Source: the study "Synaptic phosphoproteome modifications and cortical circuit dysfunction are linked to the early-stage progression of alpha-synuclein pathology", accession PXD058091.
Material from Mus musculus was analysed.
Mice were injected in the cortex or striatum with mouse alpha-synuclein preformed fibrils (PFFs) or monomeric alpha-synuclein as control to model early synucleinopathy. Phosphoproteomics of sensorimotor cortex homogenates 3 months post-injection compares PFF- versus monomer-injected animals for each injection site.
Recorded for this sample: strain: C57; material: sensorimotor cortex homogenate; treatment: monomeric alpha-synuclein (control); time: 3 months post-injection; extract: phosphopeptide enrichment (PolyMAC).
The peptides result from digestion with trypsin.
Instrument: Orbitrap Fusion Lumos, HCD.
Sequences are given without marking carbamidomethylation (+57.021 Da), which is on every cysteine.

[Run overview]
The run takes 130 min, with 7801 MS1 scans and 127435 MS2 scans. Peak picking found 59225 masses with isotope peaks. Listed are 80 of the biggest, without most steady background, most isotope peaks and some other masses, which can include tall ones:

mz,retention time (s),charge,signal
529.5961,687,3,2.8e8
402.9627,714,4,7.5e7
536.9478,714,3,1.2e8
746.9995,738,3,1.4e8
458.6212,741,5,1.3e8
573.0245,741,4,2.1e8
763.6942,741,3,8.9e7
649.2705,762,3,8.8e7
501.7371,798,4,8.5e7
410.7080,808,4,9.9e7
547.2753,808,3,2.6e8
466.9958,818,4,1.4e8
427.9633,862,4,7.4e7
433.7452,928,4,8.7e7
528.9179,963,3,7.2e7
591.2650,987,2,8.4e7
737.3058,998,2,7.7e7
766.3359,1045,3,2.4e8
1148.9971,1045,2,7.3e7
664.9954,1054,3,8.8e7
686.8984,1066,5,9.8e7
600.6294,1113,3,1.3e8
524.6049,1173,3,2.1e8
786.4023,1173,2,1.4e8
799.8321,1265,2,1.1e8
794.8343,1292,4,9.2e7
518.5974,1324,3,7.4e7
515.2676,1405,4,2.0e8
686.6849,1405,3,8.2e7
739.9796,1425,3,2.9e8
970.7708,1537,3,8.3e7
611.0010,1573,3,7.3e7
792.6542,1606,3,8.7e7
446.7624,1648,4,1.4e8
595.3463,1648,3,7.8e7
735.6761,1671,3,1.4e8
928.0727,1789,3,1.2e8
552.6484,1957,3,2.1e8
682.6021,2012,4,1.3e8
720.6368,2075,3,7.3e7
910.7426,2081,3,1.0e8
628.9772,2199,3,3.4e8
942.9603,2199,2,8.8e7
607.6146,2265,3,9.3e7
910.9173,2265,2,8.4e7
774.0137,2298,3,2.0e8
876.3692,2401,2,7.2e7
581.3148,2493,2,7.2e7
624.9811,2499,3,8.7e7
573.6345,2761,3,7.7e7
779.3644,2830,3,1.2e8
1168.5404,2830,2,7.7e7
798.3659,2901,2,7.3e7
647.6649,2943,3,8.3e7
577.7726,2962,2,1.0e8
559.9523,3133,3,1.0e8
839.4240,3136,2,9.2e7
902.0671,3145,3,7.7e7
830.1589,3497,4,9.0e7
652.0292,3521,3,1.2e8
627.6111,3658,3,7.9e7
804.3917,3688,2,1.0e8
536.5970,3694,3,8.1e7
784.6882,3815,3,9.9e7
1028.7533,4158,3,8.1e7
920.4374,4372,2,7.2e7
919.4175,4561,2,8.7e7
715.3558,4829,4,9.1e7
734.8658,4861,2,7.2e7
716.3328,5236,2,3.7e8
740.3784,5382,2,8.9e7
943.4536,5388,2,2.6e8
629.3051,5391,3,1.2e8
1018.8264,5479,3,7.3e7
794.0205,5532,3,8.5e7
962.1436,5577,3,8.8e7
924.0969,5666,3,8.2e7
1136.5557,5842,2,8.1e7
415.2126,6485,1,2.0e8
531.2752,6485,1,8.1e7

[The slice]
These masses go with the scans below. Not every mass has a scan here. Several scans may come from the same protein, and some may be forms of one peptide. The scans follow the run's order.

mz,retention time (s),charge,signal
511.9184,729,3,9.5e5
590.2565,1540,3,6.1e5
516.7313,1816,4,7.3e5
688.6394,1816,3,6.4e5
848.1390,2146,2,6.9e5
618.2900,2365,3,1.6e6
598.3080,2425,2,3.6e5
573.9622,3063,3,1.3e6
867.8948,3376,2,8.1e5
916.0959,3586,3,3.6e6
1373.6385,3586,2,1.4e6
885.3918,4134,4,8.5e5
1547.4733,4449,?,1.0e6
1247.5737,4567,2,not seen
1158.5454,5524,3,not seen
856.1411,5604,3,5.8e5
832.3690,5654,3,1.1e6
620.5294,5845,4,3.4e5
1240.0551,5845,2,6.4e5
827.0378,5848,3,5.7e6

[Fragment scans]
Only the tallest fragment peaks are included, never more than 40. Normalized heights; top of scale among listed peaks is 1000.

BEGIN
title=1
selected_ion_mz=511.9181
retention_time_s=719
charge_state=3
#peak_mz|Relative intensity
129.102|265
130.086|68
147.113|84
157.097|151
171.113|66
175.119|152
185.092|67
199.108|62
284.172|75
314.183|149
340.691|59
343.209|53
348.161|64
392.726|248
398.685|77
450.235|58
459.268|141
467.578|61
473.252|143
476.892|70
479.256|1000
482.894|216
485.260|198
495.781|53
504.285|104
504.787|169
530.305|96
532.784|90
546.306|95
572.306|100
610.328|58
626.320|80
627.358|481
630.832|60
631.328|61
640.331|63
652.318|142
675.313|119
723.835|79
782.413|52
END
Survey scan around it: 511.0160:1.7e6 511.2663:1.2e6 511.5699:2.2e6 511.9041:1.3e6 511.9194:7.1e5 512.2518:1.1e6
Match: TPTKSS[+79.9663]PQPAAAAAR, moderate, 70% / TPTKS[+79.9663]SPQPAAAAAR, very weak, 10%
The peaks do not settle the modification site.
Protein: RIKEN cDNA B630019K06 gene (B630019K06Rik, Q7TNS5), if the peptide is right
Matched peaks for the leading candidate: a2 171.113, y1 175.119, b2 199.108, y7++ 314.183, y5 459.268, p-H3PO4+++ 479.256, y6 530.305, y7-NH3 610.328, y7 627.358, b14-H3PO4++ 631.328

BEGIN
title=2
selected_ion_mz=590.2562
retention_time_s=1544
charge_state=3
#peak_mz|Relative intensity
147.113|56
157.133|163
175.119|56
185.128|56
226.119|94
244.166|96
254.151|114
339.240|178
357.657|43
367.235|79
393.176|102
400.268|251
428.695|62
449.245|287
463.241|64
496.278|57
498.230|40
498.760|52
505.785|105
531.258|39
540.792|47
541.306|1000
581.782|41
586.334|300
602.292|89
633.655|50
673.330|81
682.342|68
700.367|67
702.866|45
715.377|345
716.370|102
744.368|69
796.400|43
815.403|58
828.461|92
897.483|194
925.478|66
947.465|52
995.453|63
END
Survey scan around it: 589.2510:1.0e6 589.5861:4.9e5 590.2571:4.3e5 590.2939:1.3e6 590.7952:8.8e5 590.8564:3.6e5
Match: QQEEAQAAAAAAS[+79.9663]AESR, weak, 45% / QQEEAQAAAAAASAES[+79.9663]R, weak, 45%
The peaks do not settle the modification site.
Protein: Sodium channel protein type 2 subunit alpha (Scn2a, B1AWN6)
Matched peaks for the leading candidate: y1 175.119, y5-H3PO4 531.258, y6-H3PO4 602.292, y7-H3PO4 673.330, y8-H3PO4 744.368, y9-H3PO4 815.403

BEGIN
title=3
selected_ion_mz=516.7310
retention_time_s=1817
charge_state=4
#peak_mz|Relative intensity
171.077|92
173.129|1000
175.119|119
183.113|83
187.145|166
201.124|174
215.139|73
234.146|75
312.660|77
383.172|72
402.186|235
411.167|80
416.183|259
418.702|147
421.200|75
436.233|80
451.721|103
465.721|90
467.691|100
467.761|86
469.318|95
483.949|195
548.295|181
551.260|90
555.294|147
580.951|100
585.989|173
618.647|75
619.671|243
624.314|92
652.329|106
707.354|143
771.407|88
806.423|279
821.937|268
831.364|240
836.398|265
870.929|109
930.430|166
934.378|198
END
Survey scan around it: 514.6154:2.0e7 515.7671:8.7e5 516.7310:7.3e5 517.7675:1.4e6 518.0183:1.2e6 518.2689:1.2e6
Match: SISEGHPWHVPDS[+79.9663]PSHSK, strong, 90%
Protein: Nesprin-2 (Syne2, Q6ZWQ0)
Matched peaks: a2 173.129, b2-H2O 183.113, b2 201.124, y2 234.146, y6-H3PO4++ 312.660, internal SEGH 411.167, y8-H3PO4++ 418.702, internal HPW 421.200, y8++ 467.691, y5 555.294, y6-H3PO4 624.314, y8-H3PO4 836.398, y8 934.378

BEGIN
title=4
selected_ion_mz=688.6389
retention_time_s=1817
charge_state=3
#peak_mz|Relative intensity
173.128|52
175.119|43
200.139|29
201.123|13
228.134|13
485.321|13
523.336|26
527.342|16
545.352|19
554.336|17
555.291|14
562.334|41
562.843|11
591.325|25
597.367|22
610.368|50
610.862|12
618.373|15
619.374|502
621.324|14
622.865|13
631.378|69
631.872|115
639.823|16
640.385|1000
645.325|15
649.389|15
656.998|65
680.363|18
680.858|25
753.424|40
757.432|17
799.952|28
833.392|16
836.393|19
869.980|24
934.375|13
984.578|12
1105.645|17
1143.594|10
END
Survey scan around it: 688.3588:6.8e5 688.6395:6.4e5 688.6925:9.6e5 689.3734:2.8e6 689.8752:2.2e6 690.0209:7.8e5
The same neutral mass as scan 3, in a different charge state and at about the same time. The peaks in common include scan 3's b2, y5 and y8.
Match: SISEGHPWHVPDS[+79.9663]PSHSK, weak, 55%
Protein: Nesprin-2 (Syne2, Q6ZWQ0), if the peptide is right
Matched peaks: a2 173.128, b2 201.123, y5 555.291, y8-H3PO4 836.393, y8 934.375

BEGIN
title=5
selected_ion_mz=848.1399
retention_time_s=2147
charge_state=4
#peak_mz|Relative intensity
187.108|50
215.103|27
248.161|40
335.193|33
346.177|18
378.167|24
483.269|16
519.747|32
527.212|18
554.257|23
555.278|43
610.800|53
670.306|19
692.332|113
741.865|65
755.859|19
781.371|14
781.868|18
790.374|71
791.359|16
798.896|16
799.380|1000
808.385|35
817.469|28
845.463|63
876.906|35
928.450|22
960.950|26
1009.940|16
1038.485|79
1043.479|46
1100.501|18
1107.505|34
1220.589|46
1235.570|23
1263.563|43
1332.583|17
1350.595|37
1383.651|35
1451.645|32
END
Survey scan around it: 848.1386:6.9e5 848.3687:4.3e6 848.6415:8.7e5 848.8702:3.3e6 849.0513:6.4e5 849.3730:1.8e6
Match: ASAPRPPPAPADGADPAPVEESEARPDGEGS[+79.9663]PSK, very weak, 35% / ASAPRPPPAPADGADPAPVEESEARPDGEGSPS[+79.9663]K, very weak, 15% / ASAPRPPPAPADGADPAPVEES[+79.9663]EARPDGEGSPSK, very weak, 5%
The peaks do not settle the modification site.
Protein: Breakpoint cluster region protein (Bcr, Q6PAJ1), if the peptide is right
Matched peaks for the leading candidate: b5 483.269, a9 817.469, b9 845.463, y17-H3PO4++ 876.906, y19-H3PO4++ 960.950, y19++ 1009.940

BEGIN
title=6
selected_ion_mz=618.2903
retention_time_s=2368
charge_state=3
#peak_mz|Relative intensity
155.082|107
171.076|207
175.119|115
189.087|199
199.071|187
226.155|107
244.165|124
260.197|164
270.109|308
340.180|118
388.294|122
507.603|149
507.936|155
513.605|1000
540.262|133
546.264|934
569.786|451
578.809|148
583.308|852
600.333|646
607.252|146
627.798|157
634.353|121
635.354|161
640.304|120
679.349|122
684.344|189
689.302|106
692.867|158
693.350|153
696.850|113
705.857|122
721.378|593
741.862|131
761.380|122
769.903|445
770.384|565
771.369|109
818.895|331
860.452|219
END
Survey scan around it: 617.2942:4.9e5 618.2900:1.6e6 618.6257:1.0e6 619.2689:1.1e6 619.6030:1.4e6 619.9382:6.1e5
Match: ESPGDLARS[+79.9663]PEMDKLK, very strong, 99%
Protein: Zinc finger ZZ-type and EF-hand domain-containing protein 1 (Zzef1, Q5SSH7)
Matched peaks: a2 189.087, b2-H2O 199.071, y2 260.197, internal PGD 270.109, y3 388.294, y14+++ 546.264, y10-H3PO4++ 578.809, y10++ 627.798, y5 634.353, y11-H3PO4++ 635.354, y11++ 684.344, y12-H3PO4++ 692.867, y13-H3PO4++ 721.378, y12++ 741.862, y14-H3PO4++ 769.903, y14++ 818.895, y7 860.452

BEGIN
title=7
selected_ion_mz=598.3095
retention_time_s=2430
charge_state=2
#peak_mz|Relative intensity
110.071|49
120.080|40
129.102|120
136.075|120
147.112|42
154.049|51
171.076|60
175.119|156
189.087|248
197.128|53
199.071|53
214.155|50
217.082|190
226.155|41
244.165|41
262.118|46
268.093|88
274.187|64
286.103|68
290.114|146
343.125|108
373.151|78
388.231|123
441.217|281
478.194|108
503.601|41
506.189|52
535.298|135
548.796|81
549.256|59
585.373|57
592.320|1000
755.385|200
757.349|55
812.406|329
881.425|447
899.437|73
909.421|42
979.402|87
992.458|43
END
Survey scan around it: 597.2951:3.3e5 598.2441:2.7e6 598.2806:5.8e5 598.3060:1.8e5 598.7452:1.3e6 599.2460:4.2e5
Match: QITTS[+79.9663]PITVR, very weak, 35% / QITT[+79.9663]SPITVR, very weak, 20% / QIT[+79.9663]TSPITVR, very weak, 10%
The peaks do not settle the modification site.
Protein: Serine/threonine-protein kinase LATS1 (Lats1, Q8BYR2), if the peptide is right
Matched peaks for the leading candidate: y1 175.119, a2 214.155, y2 274.187, y5 585.373

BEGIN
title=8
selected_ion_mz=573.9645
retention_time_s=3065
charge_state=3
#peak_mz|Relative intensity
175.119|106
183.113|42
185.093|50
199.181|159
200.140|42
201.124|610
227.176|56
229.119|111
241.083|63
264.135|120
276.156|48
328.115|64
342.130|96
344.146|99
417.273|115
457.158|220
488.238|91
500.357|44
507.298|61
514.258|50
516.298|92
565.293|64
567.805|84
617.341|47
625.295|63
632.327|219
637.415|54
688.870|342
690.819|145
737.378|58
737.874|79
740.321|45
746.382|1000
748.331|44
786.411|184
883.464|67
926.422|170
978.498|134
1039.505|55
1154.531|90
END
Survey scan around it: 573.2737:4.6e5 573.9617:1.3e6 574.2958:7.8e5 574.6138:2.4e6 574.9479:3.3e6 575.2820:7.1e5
Match: NLDIERPTYTNLNR picked at isotope +1, strong, 90%
Protein: Tubulin alpha-1A chain (Tuba1a, P68369) (or a close relative)
Matched peaks: y1 175.119, a2 200.140, internal LD-CO 201.124, internal LD 229.119, y9++ 567.805, y5 617.341, y10++ 632.327, y11++ 688.870, y12-H2O++ 737.378, y12-NH3++ 737.874, y12++ 746.382, y8 978.498
Looks chimeric with: LLDPEDISVDHPDEK, charge 3, m/z 574.61; its peaks: b2 227.176, y2 276.156, y4 488.238, y5 625.295, y6 740.321, y8 926.422, y9 1039.505, y10 1154.531

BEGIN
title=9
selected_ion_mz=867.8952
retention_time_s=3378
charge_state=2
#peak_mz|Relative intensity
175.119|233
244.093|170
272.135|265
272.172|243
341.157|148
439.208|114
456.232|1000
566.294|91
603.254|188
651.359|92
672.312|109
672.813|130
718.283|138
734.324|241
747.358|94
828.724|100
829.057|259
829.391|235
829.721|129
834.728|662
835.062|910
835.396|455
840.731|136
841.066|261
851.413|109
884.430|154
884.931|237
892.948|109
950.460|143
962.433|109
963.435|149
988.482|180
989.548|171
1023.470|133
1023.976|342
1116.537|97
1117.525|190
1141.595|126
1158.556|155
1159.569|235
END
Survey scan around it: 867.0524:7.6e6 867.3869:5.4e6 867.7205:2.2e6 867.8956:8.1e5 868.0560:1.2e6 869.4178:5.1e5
Match: DGAYATS[+79.9663]PLQHLEPR, weak, 50% / DGAYAT[+79.9663]SPLQHLEPR, very weak, 25% / DGAY[+79.9663]ATSPLQHLEPR, very weak, 15%
The peaks do not settle the modification site.
Protein: RIKEN cDNA B630019K06 gene (B630019K06Rik, Q7TNS5)
Matched peaks for the leading candidate: y1 175.119, b3 244.093, y2 272.172, y5 651.359, y8 989.548

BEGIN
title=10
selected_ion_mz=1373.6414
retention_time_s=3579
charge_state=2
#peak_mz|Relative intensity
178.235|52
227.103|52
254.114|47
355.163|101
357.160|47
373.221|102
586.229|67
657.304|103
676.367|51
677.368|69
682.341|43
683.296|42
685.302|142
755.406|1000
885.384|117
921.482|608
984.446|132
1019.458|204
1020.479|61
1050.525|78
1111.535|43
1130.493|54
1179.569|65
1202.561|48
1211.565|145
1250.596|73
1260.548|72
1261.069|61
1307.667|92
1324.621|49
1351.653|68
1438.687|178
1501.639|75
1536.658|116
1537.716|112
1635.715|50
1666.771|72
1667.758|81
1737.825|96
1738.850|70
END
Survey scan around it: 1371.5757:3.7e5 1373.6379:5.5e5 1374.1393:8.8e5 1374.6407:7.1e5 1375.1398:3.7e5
Match: LLPSSGPCVAEVSTAEEPS[+79.9663]PPSTPTR, strong, 85%
Protein: Zinc finger ZZ-type and EF-hand domain-containing protein 1 (Zzef1, Q5SSH7)
Matched peaks: internal EP 227.103, internal PCV 357.160, y3 373.221, internal PSSGPC 586.229, y7 755.406, y9-H3PO4 921.482, y9 1019.458, y10-H3PO4 1050.525, b11 1111.535, y10-H2O 1130.493, y11-H3PO4 1179.569, y24-H3PO4++ 1211.565, y12-H3PO4 1250.596, y24++ 1260.548, y13-H3PO4 1351.653, y14-H3PO4 1438.687, y14 1536.658, y15 1635.715, y16-H3PO4 1666.771, y17-H3PO4 1737.825

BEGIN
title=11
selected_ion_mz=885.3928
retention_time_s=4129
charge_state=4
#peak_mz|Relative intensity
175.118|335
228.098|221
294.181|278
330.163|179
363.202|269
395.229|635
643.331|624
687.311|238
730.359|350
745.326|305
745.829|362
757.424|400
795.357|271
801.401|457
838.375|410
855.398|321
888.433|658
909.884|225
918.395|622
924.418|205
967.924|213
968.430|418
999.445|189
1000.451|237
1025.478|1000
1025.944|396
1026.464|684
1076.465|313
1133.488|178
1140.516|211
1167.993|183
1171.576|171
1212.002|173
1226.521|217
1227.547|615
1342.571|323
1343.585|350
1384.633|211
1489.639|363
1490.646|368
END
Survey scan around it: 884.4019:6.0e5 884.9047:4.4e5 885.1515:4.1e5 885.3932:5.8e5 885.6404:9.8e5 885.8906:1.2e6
Match: T[+79.9663]PLTPPPASGTSSNTDVCSVFDSDHSASPFHSR, moderate, 75% / TPLT[+79.9663]PPPASGTSSNTDVCSVFDSDHSASPFHSR, very weak, 15%
The peaks do not settle the modification site.
Protein: Son of sevenless homolog 1 (Sos1, Q62245)
Matched peaks for the leading candidate: y1 175.118, b3-H3PO4 294.181, internal PPPA 363.202, b4-H3PO4 395.229, y5 643.331, b6 687.311, y6 730.359, y13++ 745.326, y13++ isotope 745.829, b8-H3PO4 757.424, y7 801.401, y15++ 838.375, b8 855.398, y8 888.433, y16-NH3++ 909.884, y16++ 918.395, b9-H2O 924.418, y17++ 967.924, y17++ isotope 968.430, b10 999.445, b10 isotope 1000.451, y9 1025.478, y10 1140.516, y21-NH3++ 1167.993, y11 1227.547, y12 1342.571, y12 isotope 1343.585, b15 1489.639, b15 isotope 1490.646

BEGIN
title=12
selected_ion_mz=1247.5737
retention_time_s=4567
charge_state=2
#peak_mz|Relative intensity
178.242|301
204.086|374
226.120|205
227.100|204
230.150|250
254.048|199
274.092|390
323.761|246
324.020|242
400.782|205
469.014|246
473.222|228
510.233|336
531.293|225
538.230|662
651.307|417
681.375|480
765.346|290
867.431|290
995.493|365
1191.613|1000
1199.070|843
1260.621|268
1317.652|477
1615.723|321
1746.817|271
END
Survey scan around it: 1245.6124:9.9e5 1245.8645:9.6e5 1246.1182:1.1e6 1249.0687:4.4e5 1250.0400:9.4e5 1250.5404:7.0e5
Match: LDDGHLNNSLGS[+79.9663]PVQADVYFPR, strong, 90%
Protein: Galectin-related protein (Lgalsl, Q8VED9)
Matched peaks: b5 538.230, b6 651.307, y5 681.375, b7 765.346, y7 867.431, y8 995.493, y10 1191.613, y11-H3PO4 1260.621, y12-H3PO4 1317.652, y14 1615.723

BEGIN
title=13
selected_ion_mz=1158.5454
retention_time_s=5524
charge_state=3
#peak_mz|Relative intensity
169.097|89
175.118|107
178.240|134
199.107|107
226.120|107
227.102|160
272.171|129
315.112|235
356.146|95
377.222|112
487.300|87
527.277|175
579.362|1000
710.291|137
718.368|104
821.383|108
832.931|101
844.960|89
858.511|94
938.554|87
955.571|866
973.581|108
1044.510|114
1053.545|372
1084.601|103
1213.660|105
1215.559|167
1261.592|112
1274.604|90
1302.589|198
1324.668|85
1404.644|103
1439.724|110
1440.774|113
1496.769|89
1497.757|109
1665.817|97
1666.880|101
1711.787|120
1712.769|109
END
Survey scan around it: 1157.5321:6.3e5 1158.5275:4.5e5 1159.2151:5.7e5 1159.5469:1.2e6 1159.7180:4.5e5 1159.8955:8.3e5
Match: GPCMLCFIVHSPSGPAPAGPEEEPPLS[+79.9663]PPLPR, strong, 90%
Protein: RIKEN cDNA B630019K06 gene (B630019K06Rik, Q7TNS5)
Matched peaks: internal PA 169.097, y1 175.118, internal PE-CO 199.107, internal GPA 226.120, internal PE 227.102, y2 272.171, b3 315.112, internal PEE 356.146, y9++ 527.277, y5 579.362, y16-H3PO4++ 832.931, y8-H3PO4 858.511, y9-H3PO4 955.571, y9 1053.545, y10-H3PO4 1084.601, y11-H3PO4 1213.660, b10 1215.559, b11 1302.589, y13-H3PO4 1439.724, y14-H3PO4 1496.769, y15 1665.817, b16 1711.787

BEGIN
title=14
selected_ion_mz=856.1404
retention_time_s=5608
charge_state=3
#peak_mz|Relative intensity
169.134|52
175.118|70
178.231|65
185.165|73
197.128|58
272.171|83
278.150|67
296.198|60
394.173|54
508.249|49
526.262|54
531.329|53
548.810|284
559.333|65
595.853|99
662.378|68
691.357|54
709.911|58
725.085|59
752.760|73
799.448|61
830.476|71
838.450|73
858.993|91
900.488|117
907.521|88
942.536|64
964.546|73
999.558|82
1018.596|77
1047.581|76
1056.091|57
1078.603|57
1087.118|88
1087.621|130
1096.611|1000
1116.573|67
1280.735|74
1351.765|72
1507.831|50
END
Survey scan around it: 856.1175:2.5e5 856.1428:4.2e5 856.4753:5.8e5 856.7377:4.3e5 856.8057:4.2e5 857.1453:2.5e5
Match: VIT[+79.9663]PPTSIGLGVAAIPVTHSLSLSR, very strong, 98%
Protein: GTPase-activating Rap/Ran-GAP domain-like protein 3 (Garnl3, Q3V0G7)
Matched peaks: internal PV-CO 169.134, y1 175.118, a2 185.165, internal PV 197.128, b3-H3PO4 296.198, b3 394.173, y10++ 548.810, y6 662.378, y22+++ 725.085, y7 799.448, y17-H2O++ 830.476, y8 900.488, y9 999.558, b11-H3PO4 1018.596, y10-H2O 1078.603, y22++ 1087.118, y22++ isotope 1087.621, y10 1096.611, b11 1116.573, y12 1280.735, y13 1351.765

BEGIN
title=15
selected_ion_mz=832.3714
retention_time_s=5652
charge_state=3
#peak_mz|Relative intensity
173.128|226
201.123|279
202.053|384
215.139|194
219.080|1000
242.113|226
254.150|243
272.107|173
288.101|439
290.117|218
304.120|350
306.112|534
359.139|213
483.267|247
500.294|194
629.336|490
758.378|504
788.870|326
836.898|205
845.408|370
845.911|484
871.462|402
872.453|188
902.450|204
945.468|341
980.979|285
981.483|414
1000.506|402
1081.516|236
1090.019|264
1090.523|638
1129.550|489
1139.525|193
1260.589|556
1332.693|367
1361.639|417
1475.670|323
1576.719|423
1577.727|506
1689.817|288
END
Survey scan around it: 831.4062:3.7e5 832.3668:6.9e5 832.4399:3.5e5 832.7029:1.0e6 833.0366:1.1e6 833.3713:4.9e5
Match: AM[+15.9949]SMASILTNTMEELEES[+79.9663]RQK, very strong, 99%
Protein: Sodium channel protein type 2 subunit alpha (Scn2a, B1AWN6)
Matched peaks: internal SI-CO 173.128, internal SI 201.123, internal LT 215.139, b2 219.080, b3-CH4SO 242.113, internal SMA-H2O 272.107, b3-H2O 288.101, internal SMA 290.117, b3 306.112, y4-H3PO4 500.294, y5-H3PO4 629.336, y6-H3PO4 758.378, y13-H3PO4++ 788.870, y14-H3PO4++ 845.408, y14-H3PO4++ isotope 845.911, y7-H3PO4 871.462, y16-H3PO4++ 945.468, y17-H3PO4++ 980.979, y17-H3PO4++ isotope 981.483, y8-H3PO4 1000.506, y19-H3PO4++ 1090.019, y19-H3PO4++ isotope 1090.523, y9-H3PO4 1129.550, y10-H3PO4 1260.589, y11-H3PO4 1361.639, y12-H3PO4 1475.670, y13-H3PO4 1576.719, y13-H3PO4 isotope 1577.727, y14-H3PO4 1689.817

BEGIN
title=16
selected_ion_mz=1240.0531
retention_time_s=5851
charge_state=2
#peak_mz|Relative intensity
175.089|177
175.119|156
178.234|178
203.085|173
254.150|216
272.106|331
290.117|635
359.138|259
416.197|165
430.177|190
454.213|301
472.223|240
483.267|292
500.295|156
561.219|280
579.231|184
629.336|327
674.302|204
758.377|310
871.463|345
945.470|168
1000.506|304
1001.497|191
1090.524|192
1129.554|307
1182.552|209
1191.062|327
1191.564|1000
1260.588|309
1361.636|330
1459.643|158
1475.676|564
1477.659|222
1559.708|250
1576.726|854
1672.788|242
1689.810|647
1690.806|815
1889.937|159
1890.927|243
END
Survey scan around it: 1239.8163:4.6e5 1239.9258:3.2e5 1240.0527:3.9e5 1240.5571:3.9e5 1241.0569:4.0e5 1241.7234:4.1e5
Match: AMSMASILTNTMEELEES[+79.9663]RQK, very strong, 99%
Protein: Sodium channel protein type 2 subunit alpha (Scn2a, B1AWN6)
Matched peaks: a2 175.089, b2 203.085, b3-H2O 272.106, b3 290.117, y4-H3PO4 500.295, b6-H2O 561.219, b6 579.231, y5-H3PO4 629.336, b7-H2O 674.302, y6-H3PO4 758.377, y7-H3PO4 871.463, y16-H3PO4++ 945.470, y8-H3PO4 1000.506, y9-H3PO4 1129.554, p-H3PO4++ 1191.062, y10-H3PO4 1260.588, y11-H3PO4 1361.636, y12-H3PO4 1475.676, y13-H3PO4 1576.726, y14-H3PO4 1689.810, y14-H3PO4 isotope 1690.806, y16-H3PO4 1889.937, y16-H3PO4 isotope 1890.927

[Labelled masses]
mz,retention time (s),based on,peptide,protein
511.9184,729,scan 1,TPTKSS[+79.9663]PQPAAAAAR (uncertain),"RIKEN cDNA B630019K06 gene (Q7TNS5), if the peptide is right"
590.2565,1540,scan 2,QQEEAQAAAAAAS[+79.9663]AESR (site uncertain),Scn2a
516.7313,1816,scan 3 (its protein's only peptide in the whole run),SISEGHPWHVPDS[+79.9663]PSHSK,Syne2 (rests on one peptide)
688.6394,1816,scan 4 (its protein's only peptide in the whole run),SISEGHPWHVPDS[+79.9663]PSHSK (uncertain),"Syne2, if the peptide is right (rests on one peptide)"
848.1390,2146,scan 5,ASAPRPPPAPADGADPAPVEESEARPDGEGS[+79.9663]PSK (only a guess),"Bcr, if the peptide is right"
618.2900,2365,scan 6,ESPGDLARS[+79.9663]PEMDKLK,Zzef1
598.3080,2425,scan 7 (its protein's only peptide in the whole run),QITTS[+79.9663]PITVR (only a guess),"Lats1, if the peptide is right (rests on one peptide)"
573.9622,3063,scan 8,NLDIERPTYTNLNR picked at isotope +1,Tuba1a (or a close relative)
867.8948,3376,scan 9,DGAYATS[+79.9663]PLQHLEPR (site uncertain),RIKEN cDNA B630019K06 gene (Q7TNS5)
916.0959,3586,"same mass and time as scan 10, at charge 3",LLPSSGPCVAEVSTAEEPS[+79.9663]PPSTPTR,Zzef1
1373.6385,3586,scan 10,LLPSSGPCVAEVSTAEEPS[+79.9663]PPSTPTR,Zzef1
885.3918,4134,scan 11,T[+79.9663]PLTPPPASGTSSNTDVCSVFDSDHSASPFHSR (site uncertain),Sos1
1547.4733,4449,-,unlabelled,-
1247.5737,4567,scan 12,LDDGHLNNSLGS[+79.9663]PVQADVYFPR,Lgalsl
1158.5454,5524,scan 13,GPCMLCFIVHSPSGPAPAGPEEEPPLS[+79.9663]PPLPR,RIKEN cDNA B630019K06 gene (Q7TNS5)
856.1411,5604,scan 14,VIT[+79.9663]PPTSIGLGVAAIPVTHSLSLSR,Garnl3
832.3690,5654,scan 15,AM[+15.9949]SMASILTNTMEELEES[+79.9663]RQK,Scn2a
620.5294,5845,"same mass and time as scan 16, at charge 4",AMSMASILTNTMEELEES[+79.9663]RQK,Scn2a
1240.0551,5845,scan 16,AMSMASILTNTMEELEES[+79.9663]RQK,Scn2a
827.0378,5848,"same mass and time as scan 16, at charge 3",AMSMASILTNTMEELEES[+79.9663]RQK,Scn2a

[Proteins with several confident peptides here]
- Scans 2, 15 and 16: 2 peptides of Sodium channel protein type 2 subunit alpha (Scn2a, B1AWN6). These scans cover residues 456-472 and 705-725 of its 2006 residues.
- Scans 6 and 10: 2 peptides of Zinc finger ZZ-type and EF-hand domain-containing protein 1 (Zzef1, Q5SSH7). These scans cover residues 232-247 and 1497-1522 of its 2924 residues.
- Scans 9 and 13: 2 peptides of RIKEN cDNA B630019K06 gene (B630019K06Rik, Q7TNS5). These scans cover residues 59-105 of its 333 residues. Scan 1 may belong here too.